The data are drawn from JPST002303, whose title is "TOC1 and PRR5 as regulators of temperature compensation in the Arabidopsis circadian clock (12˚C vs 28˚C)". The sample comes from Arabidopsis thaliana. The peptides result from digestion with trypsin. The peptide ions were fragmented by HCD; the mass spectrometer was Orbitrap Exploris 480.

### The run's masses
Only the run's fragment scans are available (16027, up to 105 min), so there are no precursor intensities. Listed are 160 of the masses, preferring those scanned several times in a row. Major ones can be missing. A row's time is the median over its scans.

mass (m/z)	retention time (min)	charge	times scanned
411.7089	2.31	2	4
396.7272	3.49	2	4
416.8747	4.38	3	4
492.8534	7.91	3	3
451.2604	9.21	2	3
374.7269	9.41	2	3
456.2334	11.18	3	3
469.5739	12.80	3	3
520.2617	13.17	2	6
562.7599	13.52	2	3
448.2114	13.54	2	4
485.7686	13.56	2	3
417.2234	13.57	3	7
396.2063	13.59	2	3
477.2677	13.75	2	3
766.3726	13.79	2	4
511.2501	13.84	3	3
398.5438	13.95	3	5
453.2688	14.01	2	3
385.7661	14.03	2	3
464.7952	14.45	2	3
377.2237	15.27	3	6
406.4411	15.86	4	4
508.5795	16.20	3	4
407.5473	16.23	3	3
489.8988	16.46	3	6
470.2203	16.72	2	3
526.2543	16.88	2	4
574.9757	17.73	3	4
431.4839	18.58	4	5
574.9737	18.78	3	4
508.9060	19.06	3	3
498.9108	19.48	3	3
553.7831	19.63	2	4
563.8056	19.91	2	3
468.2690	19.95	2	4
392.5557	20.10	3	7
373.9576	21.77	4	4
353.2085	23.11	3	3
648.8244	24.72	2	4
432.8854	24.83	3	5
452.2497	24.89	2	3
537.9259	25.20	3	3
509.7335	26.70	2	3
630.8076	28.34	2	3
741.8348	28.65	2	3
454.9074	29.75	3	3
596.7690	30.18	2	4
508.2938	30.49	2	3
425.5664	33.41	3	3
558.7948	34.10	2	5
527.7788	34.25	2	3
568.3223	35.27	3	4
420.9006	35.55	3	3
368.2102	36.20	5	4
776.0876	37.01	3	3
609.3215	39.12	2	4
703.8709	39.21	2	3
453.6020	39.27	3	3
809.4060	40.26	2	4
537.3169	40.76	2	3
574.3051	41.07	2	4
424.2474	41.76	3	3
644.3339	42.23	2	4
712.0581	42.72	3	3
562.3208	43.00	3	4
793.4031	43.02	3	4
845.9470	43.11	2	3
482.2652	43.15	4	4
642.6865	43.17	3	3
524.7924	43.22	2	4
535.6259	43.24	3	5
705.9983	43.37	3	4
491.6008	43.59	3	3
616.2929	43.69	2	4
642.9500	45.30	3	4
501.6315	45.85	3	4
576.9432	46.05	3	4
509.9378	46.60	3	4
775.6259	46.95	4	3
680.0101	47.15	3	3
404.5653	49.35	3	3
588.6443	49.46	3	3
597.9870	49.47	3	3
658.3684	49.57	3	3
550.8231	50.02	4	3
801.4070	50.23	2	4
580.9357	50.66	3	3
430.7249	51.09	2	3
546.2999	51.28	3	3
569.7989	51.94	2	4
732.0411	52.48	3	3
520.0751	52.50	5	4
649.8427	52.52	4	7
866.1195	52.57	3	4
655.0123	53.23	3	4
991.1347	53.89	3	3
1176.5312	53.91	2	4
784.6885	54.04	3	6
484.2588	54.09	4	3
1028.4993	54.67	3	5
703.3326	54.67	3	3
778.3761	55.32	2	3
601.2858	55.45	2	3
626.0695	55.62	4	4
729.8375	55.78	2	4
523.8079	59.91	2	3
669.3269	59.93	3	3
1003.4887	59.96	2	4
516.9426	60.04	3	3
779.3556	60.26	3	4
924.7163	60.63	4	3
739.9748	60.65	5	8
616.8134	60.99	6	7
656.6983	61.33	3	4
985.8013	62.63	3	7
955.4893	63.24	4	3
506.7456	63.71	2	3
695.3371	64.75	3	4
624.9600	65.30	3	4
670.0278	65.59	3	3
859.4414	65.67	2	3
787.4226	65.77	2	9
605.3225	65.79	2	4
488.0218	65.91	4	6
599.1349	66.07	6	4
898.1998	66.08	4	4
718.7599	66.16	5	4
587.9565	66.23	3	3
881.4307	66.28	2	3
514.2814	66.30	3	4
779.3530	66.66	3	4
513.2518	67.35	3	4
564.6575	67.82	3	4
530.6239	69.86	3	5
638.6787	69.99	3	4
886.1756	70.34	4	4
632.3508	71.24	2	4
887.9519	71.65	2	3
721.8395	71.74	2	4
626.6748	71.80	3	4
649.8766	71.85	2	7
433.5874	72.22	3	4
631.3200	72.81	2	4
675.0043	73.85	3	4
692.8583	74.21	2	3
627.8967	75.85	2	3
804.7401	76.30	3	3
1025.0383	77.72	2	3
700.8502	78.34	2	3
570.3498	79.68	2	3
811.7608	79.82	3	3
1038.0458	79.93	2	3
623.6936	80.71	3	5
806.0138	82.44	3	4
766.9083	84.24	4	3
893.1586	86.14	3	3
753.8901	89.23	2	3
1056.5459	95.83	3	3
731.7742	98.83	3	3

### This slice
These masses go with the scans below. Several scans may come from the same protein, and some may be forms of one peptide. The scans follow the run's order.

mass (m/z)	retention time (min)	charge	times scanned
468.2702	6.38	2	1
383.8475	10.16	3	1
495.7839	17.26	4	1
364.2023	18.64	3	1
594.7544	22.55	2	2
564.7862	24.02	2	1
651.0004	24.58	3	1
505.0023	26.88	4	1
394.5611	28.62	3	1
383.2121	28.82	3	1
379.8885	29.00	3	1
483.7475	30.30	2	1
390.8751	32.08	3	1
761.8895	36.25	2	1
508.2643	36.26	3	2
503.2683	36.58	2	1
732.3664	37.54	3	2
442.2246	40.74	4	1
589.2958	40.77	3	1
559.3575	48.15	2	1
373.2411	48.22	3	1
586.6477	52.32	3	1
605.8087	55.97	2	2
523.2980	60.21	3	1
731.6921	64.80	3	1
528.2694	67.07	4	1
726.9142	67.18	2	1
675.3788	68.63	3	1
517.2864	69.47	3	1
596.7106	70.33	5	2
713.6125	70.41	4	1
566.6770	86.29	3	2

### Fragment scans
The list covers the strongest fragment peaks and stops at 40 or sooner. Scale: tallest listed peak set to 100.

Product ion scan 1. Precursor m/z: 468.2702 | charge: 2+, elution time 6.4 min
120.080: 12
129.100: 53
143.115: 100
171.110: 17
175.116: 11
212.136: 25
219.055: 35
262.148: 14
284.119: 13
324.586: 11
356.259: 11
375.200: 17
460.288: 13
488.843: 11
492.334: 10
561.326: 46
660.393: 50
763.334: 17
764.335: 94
Peaks accounted for:
175.116: y1+
262.148: y2+
561.326: y5+
660.393: y6+
375.200: b3+
212.136: b2-CH4SO+
Top candidate: M[Oxidation]KVTVVSR
Est. probability: 99%
Source protein: Very-long-chain enoyl-CoA reductase (ECR, Q9M2U2)

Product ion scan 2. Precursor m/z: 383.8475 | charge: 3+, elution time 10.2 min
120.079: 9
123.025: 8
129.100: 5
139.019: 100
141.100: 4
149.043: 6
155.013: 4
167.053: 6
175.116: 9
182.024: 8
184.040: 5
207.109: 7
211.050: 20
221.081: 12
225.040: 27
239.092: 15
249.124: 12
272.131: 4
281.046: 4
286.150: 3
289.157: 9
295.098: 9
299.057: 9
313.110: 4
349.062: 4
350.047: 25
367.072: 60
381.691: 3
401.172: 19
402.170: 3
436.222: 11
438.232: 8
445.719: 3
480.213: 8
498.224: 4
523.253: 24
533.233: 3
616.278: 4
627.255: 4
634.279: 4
Peaks accounted for:
175.116: y1+
289.157: y2+
436.222: y3+
523.253: y4+
286.150: b2+
401.172: b3+
498.224: b4+
272.131: y2-NH3+
634.279: y5-H2O+
480.213: b4-H2O+
120.079: Imm-F
Top candidate: ERDPESFNR
Est. probability: 99%
Source protein: TIC-like protein (TKL, F4J0W8)

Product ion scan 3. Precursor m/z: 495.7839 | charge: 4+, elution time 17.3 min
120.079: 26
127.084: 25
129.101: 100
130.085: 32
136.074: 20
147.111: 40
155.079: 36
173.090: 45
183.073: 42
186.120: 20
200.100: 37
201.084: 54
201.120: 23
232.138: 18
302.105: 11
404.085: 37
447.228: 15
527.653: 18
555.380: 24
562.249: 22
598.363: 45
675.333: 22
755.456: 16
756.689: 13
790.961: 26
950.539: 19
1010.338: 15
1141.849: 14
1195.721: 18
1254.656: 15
Peaks accounted for:
147.111: y1+
555.380: y5+
1195.721: y11+
598.363: y11++
790.961: y15++
200.100: b2+
129.101: y1-H2O+
130.085: y1-NH3+
183.073: b2-NH3+
Top candidate: AQAEAEGKPAESKKPIVVK
Est. probability: 90%
Source protein: Large ribosomal subunit protein eL8y (RPL7AB, Q9LZH9)

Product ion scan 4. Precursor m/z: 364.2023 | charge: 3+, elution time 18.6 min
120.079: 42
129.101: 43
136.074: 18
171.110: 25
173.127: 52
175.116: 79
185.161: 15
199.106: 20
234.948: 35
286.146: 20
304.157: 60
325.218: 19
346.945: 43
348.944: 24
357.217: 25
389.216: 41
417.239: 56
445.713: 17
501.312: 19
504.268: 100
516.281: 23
Peaks accounted for:
175.116: y1+
304.157: y2+
417.239: y3+
504.268: y4+
389.216: b3+
286.146: y2-H2O+
325.218: b3-CH4SO+
171.110: internal-PT-CO
199.106: internal-PT
Top candidate: KLM[Oxidation]PTSLER
Est. probability: 99%
Source protein: Nitrilase 1 (NIT1, P32961) (or a close relative)

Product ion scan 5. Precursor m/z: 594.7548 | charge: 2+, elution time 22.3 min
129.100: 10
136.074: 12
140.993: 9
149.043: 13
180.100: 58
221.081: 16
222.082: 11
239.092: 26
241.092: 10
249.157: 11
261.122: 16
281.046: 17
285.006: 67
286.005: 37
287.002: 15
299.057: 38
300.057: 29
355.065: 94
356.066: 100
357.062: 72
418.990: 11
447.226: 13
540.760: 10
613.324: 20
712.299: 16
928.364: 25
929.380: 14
Peaks accounted for:
712.299: y6+
261.122: b2+
Top candidate: LM[Oxidation]TDGFNSC[Carbamidomethyl]K
Est. probability: 60%
Source protein: Glutamate--glyoxylate aminotransferase 1 (GGAT1, Q9LR30), if the peptide is right

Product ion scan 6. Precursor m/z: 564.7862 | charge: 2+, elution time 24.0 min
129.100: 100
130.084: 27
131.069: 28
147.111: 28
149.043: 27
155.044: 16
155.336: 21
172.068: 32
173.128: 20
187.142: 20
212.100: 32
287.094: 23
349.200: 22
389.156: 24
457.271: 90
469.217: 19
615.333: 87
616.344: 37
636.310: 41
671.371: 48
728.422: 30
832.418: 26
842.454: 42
Peaks accounted for:
147.111: y1+
457.271: y4+
615.333: y6+
728.422: y7+
842.454: y8+
172.068: b2+
287.094: b3+
129.100: y1-H2O+
130.084: y1-NH3+
155.044: b2-NH3+
Top candidate: NGDNISAPNVK
Est. probability: 99%
Source protein: TIC-like protein (TKL, F4J0W8)

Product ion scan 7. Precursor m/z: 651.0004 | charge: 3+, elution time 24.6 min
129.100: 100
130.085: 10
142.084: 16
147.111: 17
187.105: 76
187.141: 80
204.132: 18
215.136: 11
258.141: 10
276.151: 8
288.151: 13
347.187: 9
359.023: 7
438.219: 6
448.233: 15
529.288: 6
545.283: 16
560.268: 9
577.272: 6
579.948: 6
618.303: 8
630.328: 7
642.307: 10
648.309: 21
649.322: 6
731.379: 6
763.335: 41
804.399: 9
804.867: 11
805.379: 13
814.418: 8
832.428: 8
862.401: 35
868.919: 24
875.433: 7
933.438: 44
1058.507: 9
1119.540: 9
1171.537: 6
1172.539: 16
Peaks accounted for: no ion series assigned
Top candidate: no reliable match

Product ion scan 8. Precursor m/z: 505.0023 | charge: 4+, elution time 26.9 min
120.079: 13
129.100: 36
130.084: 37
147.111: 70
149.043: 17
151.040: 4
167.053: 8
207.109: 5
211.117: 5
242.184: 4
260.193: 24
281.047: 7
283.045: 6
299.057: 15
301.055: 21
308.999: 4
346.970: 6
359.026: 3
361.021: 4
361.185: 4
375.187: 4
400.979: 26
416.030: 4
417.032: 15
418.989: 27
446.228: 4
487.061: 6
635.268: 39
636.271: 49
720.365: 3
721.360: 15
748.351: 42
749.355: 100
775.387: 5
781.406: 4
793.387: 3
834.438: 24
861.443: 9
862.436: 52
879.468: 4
Peaks accounted for: no ion series assigned
Top candidate: no reliable match

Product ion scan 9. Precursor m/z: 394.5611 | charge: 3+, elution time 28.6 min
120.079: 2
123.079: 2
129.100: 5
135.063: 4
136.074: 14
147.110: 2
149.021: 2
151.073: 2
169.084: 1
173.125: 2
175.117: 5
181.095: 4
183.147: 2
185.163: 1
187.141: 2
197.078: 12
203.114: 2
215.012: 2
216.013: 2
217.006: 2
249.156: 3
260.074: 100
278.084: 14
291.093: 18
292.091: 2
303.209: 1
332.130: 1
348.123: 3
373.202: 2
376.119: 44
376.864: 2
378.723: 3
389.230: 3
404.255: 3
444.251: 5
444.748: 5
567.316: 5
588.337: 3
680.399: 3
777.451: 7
Peaks accounted for:
175.117: y1+
303.209: y2+
404.255: y3+
567.316: y4+
680.399: y5+
777.451: y6+
389.230: y6++
444.251: y7-H2O++
444.748: y7-NH3++
249.156: a2+
136.074: Imm-Y
Top candidate: LYQPLYTKR
Est. probability: 99%
Source protein: Nucleosome assembly protein 1;2 (NAP1;2, Q9ZUP3)

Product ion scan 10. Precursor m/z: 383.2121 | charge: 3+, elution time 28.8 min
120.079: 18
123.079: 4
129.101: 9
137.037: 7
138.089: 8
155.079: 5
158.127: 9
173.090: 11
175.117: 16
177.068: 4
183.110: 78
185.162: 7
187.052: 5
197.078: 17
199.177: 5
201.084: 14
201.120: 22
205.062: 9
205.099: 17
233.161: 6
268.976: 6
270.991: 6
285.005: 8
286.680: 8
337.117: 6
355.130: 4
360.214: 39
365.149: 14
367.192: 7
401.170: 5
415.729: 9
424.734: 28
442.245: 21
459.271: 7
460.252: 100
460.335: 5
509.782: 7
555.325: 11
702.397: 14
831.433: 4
Peaks accounted for:
175.117: y1+
459.271: y3+
286.680: y4++
360.214: y5++
424.734: y6++
460.252: y7++
509.782: y8++
442.245: y3-NH3+
555.325: y4-NH3+
702.397: y5-NH3+
831.433: y6-NH3+
415.729: y6-H2O++
201.120: a2+
173.090: internal-AE-CO
201.084: internal-AE
120.079: Imm-F
Top candidate: EVAEFIQRR
Est. probability: 99%
Source protein: Glutamate--glyoxylate aminotransferase 1 (GGAT1, Q9LR30)

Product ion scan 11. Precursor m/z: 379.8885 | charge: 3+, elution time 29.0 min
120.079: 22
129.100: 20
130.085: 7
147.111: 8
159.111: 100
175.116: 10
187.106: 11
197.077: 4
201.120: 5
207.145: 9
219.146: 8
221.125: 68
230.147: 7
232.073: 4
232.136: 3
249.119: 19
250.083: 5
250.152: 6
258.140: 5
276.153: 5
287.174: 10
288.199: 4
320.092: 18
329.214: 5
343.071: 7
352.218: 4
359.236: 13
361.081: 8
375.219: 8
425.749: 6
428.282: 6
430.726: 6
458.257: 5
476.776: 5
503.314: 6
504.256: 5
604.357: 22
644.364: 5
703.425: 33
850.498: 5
Peaks accounted for:
147.111: y1+
276.153: y2+
375.219: y3+
503.314: y4+
604.357: y5+
703.425: y6+
352.218: y6++
850.498: y7+
425.749: y7++
187.106: b2+
129.100: y1-H2O+
130.085: y1-NH3+
258.140: y2-H2O+
159.111: a2+
201.120: internal-VT
221.125: internal-TF-CO
230.147: internal-TK
249.119: internal-TF
329.214: internal-VTK
428.282: internal-VTKV
458.257: internal-TKVE
120.079: Imm-F
Top candidate: SVTFVTKVEK
Est. probability: 99%
Source protein: Nitrilase 1 (NIT1, P32961)

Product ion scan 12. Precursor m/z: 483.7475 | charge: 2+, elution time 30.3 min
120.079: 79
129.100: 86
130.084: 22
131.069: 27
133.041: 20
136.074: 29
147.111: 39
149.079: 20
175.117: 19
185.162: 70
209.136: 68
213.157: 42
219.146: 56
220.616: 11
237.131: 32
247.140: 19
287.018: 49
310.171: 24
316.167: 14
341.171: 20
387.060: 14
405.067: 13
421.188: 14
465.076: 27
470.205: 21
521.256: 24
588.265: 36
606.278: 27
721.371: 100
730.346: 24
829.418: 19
Peaks accounted for:
147.111: y1+
310.171: y2+
470.205: y3+
730.346: y5+
829.418: y6+
237.131: b2+
129.100: y1-H2O+
130.084: y1-NH3+
209.136: a2+
421.188: internal-FLC[Carbamidomethyl]
120.079: Imm-F
133.041: Imm-C(cam)
136.074: Imm-Y
Top candidate: HVFLC[Carbamidomethyl]YK
Est. probability: 99%
Source protein: Sucrase/ferredoxin-like family protein (At3g27570, F4IWK4)

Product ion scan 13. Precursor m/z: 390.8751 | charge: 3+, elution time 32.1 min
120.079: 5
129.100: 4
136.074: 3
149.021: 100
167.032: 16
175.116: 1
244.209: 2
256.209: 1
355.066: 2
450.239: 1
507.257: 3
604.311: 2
Peaks accounted for:
175.116: y1+
450.239: y3+
604.311: y5+
120.079: Imm-F
136.074: Imm-Y
Top candidate: FKYQPGQFR
Est. probability: 90%
Source protein: NADH--cytochrome b5 reductase 1 (CBR1, Q9ZNT1)

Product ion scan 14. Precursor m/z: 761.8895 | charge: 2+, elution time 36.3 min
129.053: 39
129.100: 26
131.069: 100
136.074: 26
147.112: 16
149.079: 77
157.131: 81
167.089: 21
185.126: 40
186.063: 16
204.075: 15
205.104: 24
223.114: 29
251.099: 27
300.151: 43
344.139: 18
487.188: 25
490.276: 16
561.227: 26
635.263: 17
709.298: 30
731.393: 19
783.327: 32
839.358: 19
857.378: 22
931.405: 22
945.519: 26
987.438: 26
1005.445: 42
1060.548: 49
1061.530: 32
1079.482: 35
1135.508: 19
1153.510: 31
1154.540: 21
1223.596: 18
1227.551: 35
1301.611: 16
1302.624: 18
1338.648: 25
Peaks accounted for:
147.112: y1+
731.393: y6+
945.519: y8+
1060.548: y9+
185.126: b2+
300.151: b3+
129.100: y1-H2O+
157.131: a2+
136.074: Imm-Y
Top candidate: ALDYDTLNENVKK
Est. probability: 99%
Source protein: Glutamate--glyoxylate aminotransferase 1 (GGAT1, Q9LR30)

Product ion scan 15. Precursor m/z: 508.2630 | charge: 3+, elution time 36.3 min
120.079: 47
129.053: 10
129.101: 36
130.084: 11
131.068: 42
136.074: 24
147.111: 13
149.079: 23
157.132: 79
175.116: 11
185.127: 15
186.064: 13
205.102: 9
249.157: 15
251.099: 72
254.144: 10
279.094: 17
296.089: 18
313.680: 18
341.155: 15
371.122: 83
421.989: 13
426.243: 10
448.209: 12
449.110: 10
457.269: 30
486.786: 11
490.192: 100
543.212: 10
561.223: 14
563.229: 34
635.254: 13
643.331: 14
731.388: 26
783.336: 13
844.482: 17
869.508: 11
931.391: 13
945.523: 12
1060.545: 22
The same neutral mass as scan 14, at another charge and at about the same time. Recurring here: that scan's b2+, y1+, y6+, y8+ and y9+.
Peaks accounted for:
147.111: y1+
731.388: y6+
844.482: y7+
945.523: y8+
1060.545: y9+
185.127: b2+
129.101: y1-H2O+
130.084: y1-NH3+
157.132: a2+
136.074: Imm-Y
Top candidate: ALDYDTLNENVKK
Est. probability: 90%
Source protein: Glutamate--glyoxylate aminotransferase 1 (GGAT1, Q9LR30)

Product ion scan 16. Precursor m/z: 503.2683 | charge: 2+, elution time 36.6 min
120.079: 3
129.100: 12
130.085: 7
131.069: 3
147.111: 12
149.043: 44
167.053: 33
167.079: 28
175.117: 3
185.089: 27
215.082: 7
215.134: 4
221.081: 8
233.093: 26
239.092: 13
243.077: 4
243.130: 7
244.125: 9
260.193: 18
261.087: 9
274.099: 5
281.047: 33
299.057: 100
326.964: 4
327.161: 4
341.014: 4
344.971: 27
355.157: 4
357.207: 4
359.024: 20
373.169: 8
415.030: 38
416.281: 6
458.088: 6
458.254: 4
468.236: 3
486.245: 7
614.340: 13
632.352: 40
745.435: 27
Peaks accounted for:
147.111: y1+
260.193: y2+
416.281: y4+
632.352: y6+
745.435: y7+
261.087: b2+
129.100: y1-H2O+
130.085: y1-NH3+
614.340: y6-H2O+
243.077: b2-H2O+
233.093: a2+
244.125: internal-SGV
274.099: internal-ESG
357.207: internal-SGVI
373.169: internal-ESGV
Top candidate: EMIESGVIK
Est. probability: 99%
Source protein: ATP synthase subunit beta-1, mitochondrial (At5g08670, P83483) (or a close relative)

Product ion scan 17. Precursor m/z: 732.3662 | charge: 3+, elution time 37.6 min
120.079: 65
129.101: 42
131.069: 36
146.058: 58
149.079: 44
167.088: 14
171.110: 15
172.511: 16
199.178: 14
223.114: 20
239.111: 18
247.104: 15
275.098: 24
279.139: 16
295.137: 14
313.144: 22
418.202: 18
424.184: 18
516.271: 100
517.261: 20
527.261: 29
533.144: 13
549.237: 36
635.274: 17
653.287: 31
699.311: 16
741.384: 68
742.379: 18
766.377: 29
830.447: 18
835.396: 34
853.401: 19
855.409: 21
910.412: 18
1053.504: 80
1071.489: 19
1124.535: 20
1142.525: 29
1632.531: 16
Peaks accounted for:
516.271: y5+
741.384: y7+
855.409: y8+
527.261: y10++
239.111: b2+
424.184: b4+
653.287: b6+
766.377: b7+
853.401: b8+
1071.489: b10+
1142.525: b11+
129.101: y1-H2O+
635.274: b6-H2O+
835.396: b8-H2O+
418.202: b8-H2O++
1053.504: b10-H2O+
1124.535: b11-H2O+
295.137: internal-PTN-H2O
313.144: internal-PTN
120.079: Imm-F
Top candidate: THGQTQISFAAPTNPQPSQGK
Est. probability: 90%
Source protein: TIC-like protein (TKL, F4J0W8)

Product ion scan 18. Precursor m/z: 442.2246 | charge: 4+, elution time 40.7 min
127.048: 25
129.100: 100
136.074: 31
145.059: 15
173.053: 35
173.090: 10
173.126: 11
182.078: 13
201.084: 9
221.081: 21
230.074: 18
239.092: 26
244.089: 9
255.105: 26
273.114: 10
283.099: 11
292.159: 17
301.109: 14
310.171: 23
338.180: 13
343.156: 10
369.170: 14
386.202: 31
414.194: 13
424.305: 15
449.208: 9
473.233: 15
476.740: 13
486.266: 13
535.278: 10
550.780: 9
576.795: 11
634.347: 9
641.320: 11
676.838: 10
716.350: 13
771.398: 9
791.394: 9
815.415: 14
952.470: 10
Peaks accounted for:
182.078: y1+
310.171: y2+
473.233: y3+
716.350: y5+
815.415: y6+
952.470: y7+
476.740: y7++
576.795: y9++
641.320: y10++
676.838: y11++
343.156: b4+
414.194: b5+
292.159: y2-H2O+
230.074: internal-GDG
244.089: internal-DGA
301.109: internal-GDGA
338.180: internal-SLH
535.278: internal-KDYK
136.074: Imm-Y
Top candidate: LGDGAAESLHVKDYKY
Est. probability: 99%
Source protein: Fructose-bisphosphate aldolase 8, cytosolic (FBA8, Q9LF98)

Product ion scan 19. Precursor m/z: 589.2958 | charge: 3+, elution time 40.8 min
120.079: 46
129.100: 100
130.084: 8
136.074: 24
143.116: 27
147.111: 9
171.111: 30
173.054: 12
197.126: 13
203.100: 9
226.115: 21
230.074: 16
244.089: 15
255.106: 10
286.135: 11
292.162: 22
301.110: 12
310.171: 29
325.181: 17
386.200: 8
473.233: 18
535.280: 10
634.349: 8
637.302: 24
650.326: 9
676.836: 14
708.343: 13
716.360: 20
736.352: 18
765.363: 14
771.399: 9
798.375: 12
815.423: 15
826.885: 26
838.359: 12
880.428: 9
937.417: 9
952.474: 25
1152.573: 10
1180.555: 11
The same neutral mass as scan 18, in a different charge state and at about the same time. Recurring here: scan 18's y2+, y3+, y6+, y7+ and y11++.
Peaks accounted for:
310.171: y2+
473.233: y3+
815.423: y6+
952.474: y7+
676.836: y11++
798.375: y14++
826.885: y15++
171.111: b2+
286.135: b3+
292.162: y2-H2O+
143.116: a2+
230.074: internal-GDG
244.089: internal-DGA
301.110: internal-GDGA
535.280: internal-KDYK
136.074: Imm-Y
Top candidate: LGDGAAESLHVKDYKY
Est. probability: 99%
Source protein: Fructose-bisphosphate aldolase 8, cytosolic (FBA8, Q9LF98)

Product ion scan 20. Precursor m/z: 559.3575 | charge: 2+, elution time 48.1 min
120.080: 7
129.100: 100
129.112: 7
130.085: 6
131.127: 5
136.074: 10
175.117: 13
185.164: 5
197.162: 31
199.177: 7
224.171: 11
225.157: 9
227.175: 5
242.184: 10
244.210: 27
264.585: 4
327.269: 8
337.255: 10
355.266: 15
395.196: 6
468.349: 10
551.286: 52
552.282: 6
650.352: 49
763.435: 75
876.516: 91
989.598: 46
Peaks accounted for:
175.117: y1+
395.196: y3+
551.286: y5+
650.352: y6+
763.435: y7+
876.516: y8+
989.598: y9+
242.184: b2+
355.266: b3+
468.349: b4+
224.171: b2-H2O+
225.157: b2-NH3+
337.255: b3-H2O+
327.269: a3+
199.177: internal-LI-CO
227.175: internal-LI
129.112: Imm-R
136.074: Imm-Y
Top candidate: KLILVGVGYR
Est. probability: 99%
Source protein: Large ribosomal subunit protein uL6c (RPL6, O23049)

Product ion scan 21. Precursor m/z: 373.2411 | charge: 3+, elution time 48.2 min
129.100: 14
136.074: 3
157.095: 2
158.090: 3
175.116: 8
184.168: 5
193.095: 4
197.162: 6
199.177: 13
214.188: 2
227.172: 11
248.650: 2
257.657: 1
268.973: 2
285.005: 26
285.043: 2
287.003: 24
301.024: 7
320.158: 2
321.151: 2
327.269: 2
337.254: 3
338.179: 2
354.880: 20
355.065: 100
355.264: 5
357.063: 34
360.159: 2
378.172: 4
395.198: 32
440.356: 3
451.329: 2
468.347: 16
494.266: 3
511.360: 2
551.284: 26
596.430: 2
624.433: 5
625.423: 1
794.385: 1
Same neutral mass as scan 20, at another charge and at about the same time. Recurring here: that scan's b3+, b4+, y1+, y3+ and y5+.
Peaks accounted for:
175.116: y1+
338.179: y2+
395.198: y3+
494.266: y4+
551.284: y5+
355.264: b3+
468.347: b4+
624.433: b6+
158.090: y1-NH3+
321.151: y2-NH3+
378.172: y3-NH3+
337.254: b3-H2O+
214.188: a2+
327.269: a3+
440.356: a4+
320.158: internal-VGY
136.074: Imm-Y
Top candidate: KLILVGVGYR
Est. probability: 99%
Source protein: Large ribosomal subunit protein uL6c (RPL6, O23049)

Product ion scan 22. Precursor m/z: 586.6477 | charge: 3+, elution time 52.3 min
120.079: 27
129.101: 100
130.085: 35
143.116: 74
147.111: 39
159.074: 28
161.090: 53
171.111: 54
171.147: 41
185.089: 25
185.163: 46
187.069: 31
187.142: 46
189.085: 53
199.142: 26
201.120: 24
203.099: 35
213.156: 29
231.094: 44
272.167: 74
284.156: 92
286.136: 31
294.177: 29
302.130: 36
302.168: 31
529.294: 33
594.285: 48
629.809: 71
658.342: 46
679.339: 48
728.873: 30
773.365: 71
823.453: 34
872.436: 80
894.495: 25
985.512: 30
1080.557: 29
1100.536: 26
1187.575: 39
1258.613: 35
Peaks accounted for:
272.167: y2+
529.294: y4+
658.342: y5+
773.365: y6+
872.436: y7+
985.512: y8+
1100.536: y9+
1187.575: y10+
594.285: y10++
1258.613: y11+
629.809: y11++
679.339: y12++
728.873: y13++
189.085: b2+
302.168: b3+
284.156: b3-H2O+
161.090: a2+
143.116: internal-VA-CO
159.074: internal-AS
171.111: internal-VA
171.147: internal-VV-CO
185.163: internal-LV-CO
199.142: internal-VV
201.120: internal-SL
213.156: internal-LV
Top candidate: TSLVVASDIVDEKEPR
Est. probability: 99%
Source protein: TIC-like protein (TKL, F4J0W8)

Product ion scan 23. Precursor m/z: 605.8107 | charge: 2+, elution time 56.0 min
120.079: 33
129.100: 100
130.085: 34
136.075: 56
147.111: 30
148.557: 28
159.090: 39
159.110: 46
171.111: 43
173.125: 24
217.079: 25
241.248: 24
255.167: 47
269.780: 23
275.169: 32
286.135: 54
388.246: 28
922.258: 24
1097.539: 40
Peaks accounted for:
147.111: y1+
275.169: y2+
388.246: y3+
171.111: b2+
286.135: b3+
129.100: y1-H2O+
130.085: y1-NH3+
136.075: Imm-Y
159.090: Imm-W
Top candidate: LGDYSTWLQK
Est. probability: 99%
Source protein: Tetraspanin-8 (TET8, Q8S8Q6)

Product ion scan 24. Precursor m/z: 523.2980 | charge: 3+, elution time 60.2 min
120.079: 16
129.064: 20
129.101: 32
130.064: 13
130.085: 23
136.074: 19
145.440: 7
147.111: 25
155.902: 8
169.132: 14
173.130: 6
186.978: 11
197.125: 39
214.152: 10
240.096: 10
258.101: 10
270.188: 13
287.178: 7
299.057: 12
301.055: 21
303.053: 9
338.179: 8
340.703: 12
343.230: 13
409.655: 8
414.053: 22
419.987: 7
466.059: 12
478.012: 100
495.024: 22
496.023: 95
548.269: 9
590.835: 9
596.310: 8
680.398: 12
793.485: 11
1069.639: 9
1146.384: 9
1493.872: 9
Peaks accounted for:
147.111: y1+
343.230: y3+
680.398: y6+
340.703: y6++
793.485: y7+
1069.639: y9+
129.101: y1-H2O+
130.085: y1-NH3+
590.835: y10-NH3++
548.269: b9-NH3++
214.152: a2+
338.179: internal-LHS
136.074: Imm-Y
Top candidate: QIEQIYLHSLPVK
Est. probability: 90%
Source protein: Small ribosomal subunit protein uS5x (RPS2C, P49688)

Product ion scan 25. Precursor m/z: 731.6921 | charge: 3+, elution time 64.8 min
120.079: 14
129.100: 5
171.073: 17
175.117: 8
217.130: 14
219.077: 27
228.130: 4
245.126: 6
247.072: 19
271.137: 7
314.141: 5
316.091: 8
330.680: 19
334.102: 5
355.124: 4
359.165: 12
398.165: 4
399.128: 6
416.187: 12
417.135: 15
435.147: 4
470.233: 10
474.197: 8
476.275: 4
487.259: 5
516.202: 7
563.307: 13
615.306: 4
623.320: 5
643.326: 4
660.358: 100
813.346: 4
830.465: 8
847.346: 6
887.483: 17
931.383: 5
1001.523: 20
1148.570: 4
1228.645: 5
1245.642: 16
Peaks accounted for:
175.117: y1+
476.275: y4+
563.307: y5+
660.358: y6+
330.680: y6++
830.465: y8+
887.483: y9+
1001.523: y10+
1245.642: y12+
623.320: y12++
247.072: b2+
334.102: b3+
435.147: b4+
847.346: b8+
643.326: y6-NH3+
316.091: b3-H2O+
417.135: b4-H2O+
516.202: b5-H2O+
219.077: a2+
217.130: internal-PF-CO
228.130: internal-VQ
245.126: internal-PF
271.137: internal-NGV
314.141: internal-QNA
359.165: internal-PFN
416.187: internal-PFNG
120.079: Imm-F
Top candidate: DMSTVQNATPFNGVAPSTTVR
Est. probability: 99%
Source protein: Nitrilase 1 (NIT1, P32961)

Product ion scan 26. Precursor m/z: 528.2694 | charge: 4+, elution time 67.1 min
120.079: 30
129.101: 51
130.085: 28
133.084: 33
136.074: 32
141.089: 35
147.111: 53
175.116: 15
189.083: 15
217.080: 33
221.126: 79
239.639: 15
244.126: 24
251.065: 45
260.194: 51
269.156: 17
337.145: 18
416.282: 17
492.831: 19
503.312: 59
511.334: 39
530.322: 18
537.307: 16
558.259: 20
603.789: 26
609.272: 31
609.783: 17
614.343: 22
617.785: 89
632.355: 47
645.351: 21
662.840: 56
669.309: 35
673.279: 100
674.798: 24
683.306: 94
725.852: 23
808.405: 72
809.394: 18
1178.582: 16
Compared with scan 16, this peptide measures about 1104.53 Da heavier. The peaks in common include scan 16's y1+, y2+, y4+ and y6+.
Peaks accounted for:
147.111: y1+
260.194: y2+
416.282: y4+
503.312: y5+
632.355: y6+
662.840: y11++
558.259: b5+
673.279: b6+
337.145: b6++
617.785: b10++
683.306: b11++
129.101: y1-H2O+
130.085: y1-NH3+
614.343: y6-H2O+
609.272: b10-NH3++
674.798: b11-NH3++
189.083: internal-ES-CO
217.080: internal-ES
244.126: internal-SGV
136.074: Imm-Y
Top candidate: TREGNDLYREMIESGVIK
Est. probability: 99%
Source protein: ATP synthase subunit beta-1, mitochondrial (At5g08670, P83483) (or a close relative)

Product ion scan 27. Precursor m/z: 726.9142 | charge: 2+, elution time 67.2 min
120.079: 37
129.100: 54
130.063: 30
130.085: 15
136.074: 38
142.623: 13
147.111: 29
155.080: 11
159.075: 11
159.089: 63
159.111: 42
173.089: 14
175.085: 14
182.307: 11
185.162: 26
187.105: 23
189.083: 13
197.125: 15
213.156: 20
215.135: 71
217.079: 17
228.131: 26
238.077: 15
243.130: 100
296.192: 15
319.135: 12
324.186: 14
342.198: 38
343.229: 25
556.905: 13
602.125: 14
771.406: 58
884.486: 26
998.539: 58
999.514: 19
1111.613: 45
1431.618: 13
Peaks accounted for:
147.111: y1+
343.229: y3+
771.406: y7+
884.486: y8+
1111.613: y10+
243.130: b2+
342.198: b3+
129.100: y1-H2O+
130.085: y1-NH3+
324.186: b3-H2O+
215.135: a2+
185.162: internal-LV-CO
197.125: internal-PV
213.156: internal-LV
228.131: internal-LN
120.079: Imm-F
Top candidate: ELVLNLGFSHPVK
Est. probability: 99%
Source protein: Large ribosomal subunit protein uL6c (RPL6, O23049)

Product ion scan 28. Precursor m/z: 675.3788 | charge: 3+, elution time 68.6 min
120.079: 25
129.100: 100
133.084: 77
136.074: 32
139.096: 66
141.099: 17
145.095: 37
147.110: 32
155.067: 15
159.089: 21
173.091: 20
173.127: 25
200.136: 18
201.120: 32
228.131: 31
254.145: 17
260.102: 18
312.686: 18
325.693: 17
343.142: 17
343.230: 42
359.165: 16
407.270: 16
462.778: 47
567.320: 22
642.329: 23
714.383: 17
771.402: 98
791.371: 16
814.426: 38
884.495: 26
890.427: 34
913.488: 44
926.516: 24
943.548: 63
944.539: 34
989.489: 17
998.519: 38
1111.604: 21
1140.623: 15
Compared with scan 27, this peptide measures about 571.30 Da heavier. Recurring here: that scan's y1+, y3+, y7+, y8+ and y10+. Shifted by that mass: that scan's b2+ to 814.426 (b8+ here), b3+ to 913.488 (b9+ here).
Peaks accounted for:
147.110: y1+
343.230: y3+
567.320: y5+
714.383: y6+
771.402: y7+
884.495: y8+
998.519: y9+
1111.604: y10+
926.516: y17++
173.091: b2+
814.426: b8+
913.488: b9+
1140.623: b11+
129.100: y1-H2O+
254.145: b3-H2O+
145.095: a2+
120.079: Imm-F
Top candidate: ATVDGKELVLNLGFSHPVK
Est. probability: 99%
Source protein: Large ribosomal subunit protein uL6c (RPL6, O23049)

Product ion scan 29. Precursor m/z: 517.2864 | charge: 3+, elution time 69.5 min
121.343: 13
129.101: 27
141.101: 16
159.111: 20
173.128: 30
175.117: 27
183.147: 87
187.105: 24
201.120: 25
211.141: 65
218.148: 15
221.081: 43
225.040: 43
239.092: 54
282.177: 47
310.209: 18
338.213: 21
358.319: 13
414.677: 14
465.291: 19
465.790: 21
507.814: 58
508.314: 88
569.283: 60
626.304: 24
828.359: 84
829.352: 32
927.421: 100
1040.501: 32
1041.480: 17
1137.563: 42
Peaks accounted for:
175.117: y1+
626.304: y4+
828.359: y6+
414.677: y6++
927.421: y7+
1040.501: y8+
1137.563: y9+
569.283: y9++
187.105: b2+
282.177: b3-H2O+
159.111: a2+
310.209: internal-PLV
Top candidate: VSLLPLVSDYC[Carbamidomethyl]KR
Est. probability: 99%
Source protein: TIC-like protein (TKL, F4J0W8)

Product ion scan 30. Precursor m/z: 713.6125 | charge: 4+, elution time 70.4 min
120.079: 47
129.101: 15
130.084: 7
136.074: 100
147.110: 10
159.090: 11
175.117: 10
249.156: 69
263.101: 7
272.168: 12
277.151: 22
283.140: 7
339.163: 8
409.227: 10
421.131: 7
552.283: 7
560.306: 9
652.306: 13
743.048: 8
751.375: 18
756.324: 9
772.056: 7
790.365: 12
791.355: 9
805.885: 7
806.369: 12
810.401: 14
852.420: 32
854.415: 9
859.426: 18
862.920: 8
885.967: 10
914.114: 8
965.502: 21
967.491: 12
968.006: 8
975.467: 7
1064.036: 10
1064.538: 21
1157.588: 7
Peaks accounted for:
175.117: y1+
272.168: y2+
409.227: y3+
652.306: y5+
751.375: y6+
852.420: y7+
965.502: y8+
1064.036: y18++
277.151: b2+
1157.588: b20++
772.056: b20+++
249.156: a2+
263.101: internal-FD
120.079: Imm-F
136.074: Imm-Y
1064.538: y18++ 13C
Top candidate: LYFDSVGHYSRPDVLHLTVNEHPR
Est. probability: 90%
Source protein: Nitrilase 1 (NIT1, P32961)

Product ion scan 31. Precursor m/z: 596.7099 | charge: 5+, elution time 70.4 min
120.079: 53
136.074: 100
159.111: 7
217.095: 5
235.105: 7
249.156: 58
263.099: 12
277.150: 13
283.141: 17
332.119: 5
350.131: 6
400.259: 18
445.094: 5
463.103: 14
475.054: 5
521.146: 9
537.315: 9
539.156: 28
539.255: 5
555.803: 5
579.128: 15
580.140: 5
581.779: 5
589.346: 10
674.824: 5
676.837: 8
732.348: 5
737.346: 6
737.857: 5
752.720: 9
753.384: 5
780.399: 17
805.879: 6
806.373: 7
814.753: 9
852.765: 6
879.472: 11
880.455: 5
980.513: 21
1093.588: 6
Compared with scan 30, the neutral mass is about 128.09 Da heavier. Shared peaks include scan 30's b2+. Shifted by that mass: that scan's y2+ to 400.259 (y3+ here), y3+ to 537.315 (y4+ here), y5+ to 780.399 (y6+ here), y6+ to 879.472 (y7+ here), y7+ to 980.513 (y8+ here).
Peaks accounted for:
400.259: y3+
537.315: y4+
780.399: y6+
879.472: y7+
980.513: y8+
1093.588: y9+
852.765: y22+++
277.150: b2+
539.255: b4+
249.156: a2+
235.105: internal-FD-CO
263.099: internal-FD
332.119: internal-FDS-H2O
350.131: internal-FDS
120.079: Imm-F
136.074: Imm-Y
Top candidate: LYFDSVGHYSRPDVLHLTVNEHPRK
Est. probability: 90%
Source protein: Nitrilase 1 (NIT1, P32961)

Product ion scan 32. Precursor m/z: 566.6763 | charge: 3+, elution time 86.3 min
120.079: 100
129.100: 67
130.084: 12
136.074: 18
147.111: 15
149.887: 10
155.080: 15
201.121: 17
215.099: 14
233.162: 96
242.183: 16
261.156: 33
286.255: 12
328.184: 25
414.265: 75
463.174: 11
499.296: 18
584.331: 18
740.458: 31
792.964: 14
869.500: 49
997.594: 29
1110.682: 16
Peaks accounted for:
147.111: y1+
414.265: y4+
740.458: y8+
869.500: y9+
997.594: y10+
499.296: y10++
1110.682: y11+
792.964: y15++
261.156: b2+
129.100: y1-H2O+
130.084: y1-NH3+
242.183: y2-H2O+
233.162: a2+
155.080: internal-PG
215.099: internal-VD
328.184: internal-VDI
120.079: Imm-F
Top candidate: LFVDILKEGGVLPGIK
Est. probability: 99%
Source protein: Fructose-bisphosphate aldolase 8, cytosolic (FBA8, Q9LF98)

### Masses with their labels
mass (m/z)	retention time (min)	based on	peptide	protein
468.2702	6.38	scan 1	M[Oxidation]KVTVVSR	ECR
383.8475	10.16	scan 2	ERDPESFNR	TKL
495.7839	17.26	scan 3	AQAEAEGKPAESKKPIVVK	RPL7AB
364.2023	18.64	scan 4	KLM[Oxidation]PTSLER	NIT1 (or a close relative)
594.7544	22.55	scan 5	LM[Oxidation]TDGFNSC[Carbamidomethyl]K (uncertain)	GGAT1, if the peptide is right
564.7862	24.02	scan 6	NGDNISAPNVK	TKL
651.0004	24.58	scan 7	unknown	-
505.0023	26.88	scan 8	unknown	-
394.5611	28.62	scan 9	LYQPLYTKR	NAP1;2
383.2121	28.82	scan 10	EVAEFIQRR	GGAT1
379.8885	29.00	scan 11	SVTFVTKVEK	NIT1
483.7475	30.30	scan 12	HVFLC[Carbamidomethyl]YK	Sucrase/ferredoxin-like family protein (F4IWK4)
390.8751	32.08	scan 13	FKYQPGQFR	CBR1
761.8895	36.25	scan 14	ALDYDTLNENVKK	GGAT1
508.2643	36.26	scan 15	ALDYDTLNENVKK	GGAT1
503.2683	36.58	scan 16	EMIESGVIK	At5g08670 (or a close relative)
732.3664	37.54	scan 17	THGQTQISFAAPTNPQPSQGK	TKL
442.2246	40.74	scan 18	LGDGAAESLHVKDYKY	FBA8
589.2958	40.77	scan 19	LGDGAAESLHVKDYKY	FBA8
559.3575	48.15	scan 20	KLILVGVGYR	RPL6
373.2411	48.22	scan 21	KLILVGVGYR	RPL6
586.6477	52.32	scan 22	TSLVVASDIVDEKEPR	TKL
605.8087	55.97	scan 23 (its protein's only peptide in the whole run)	LGDYSTWLQK	TET8 (rests on one peptide)
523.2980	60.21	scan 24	QIEQIYLHSLPVK	RPS2C
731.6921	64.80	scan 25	DMSTVQNATPFNGVAPSTTVR	NIT1
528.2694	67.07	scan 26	TREGNDLYREMIESGVIK	At5g08670 (or a close relative)
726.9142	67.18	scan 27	ELVLNLGFSHPVK	RPL6
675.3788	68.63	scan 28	ATVDGKELVLNLGFSHPVK	RPL6
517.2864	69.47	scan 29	VSLLPLVSDYC[Carbamidomethyl]KR	TKL
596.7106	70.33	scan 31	LYFDSVGHYSRPDVLHLTVNEHPRK	NIT1
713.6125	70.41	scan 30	LYFDSVGHYSRPDVLHLTVNEHPR	NIT1
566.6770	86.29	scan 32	LFVDILKEGGVLPGIK	FBA8

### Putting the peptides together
- Scans 2, 6, 17, 22 and 29: 5 peptides of TIC-like protein (TKL, F4J0W8). These scans cover residues 50-58, 250-265, 302-314, 501-511 and 880-900 of its 978 residues.
- Scans 4, 11, 25, 30 and 31: 5 peptides of Nitrilase 1 (NIT1, P32961). These scans cover residues 6-26, 152-160 and 305-339 of its 346 residues. 1 of the peptides could also come from a close relative.
- Scans 10, 14 and 15: 2 peptides of Glutamate--glyoxylate aminotransferase 1 (GGAT1, Q9LR30). These scans cover residues 5-17 and 115-123 of its 481 residues. Scan 5 may belong here too.
- Scans 16 and 26: 2 peptides of ATP synthase subunit beta-1, mitochondrial (At5g08670, P83483). These scans cover residues 265-282 of its 556 residues. Each could also come from a close relative.
- Scans 18, 19 and 32: 2 peptides of Fructose-bisphosphate aldolase 8, cytosolic (FBA8, Q9LF98). These scans cover residues 88-103 and 343-358 of its 358 residues.
- Scans 20, 21, 27 and 28: 3 peptides of Large ribosomal subunit protein uL6c (RPL6, O23049). These scans cover residues 129-157 of its 223 residues.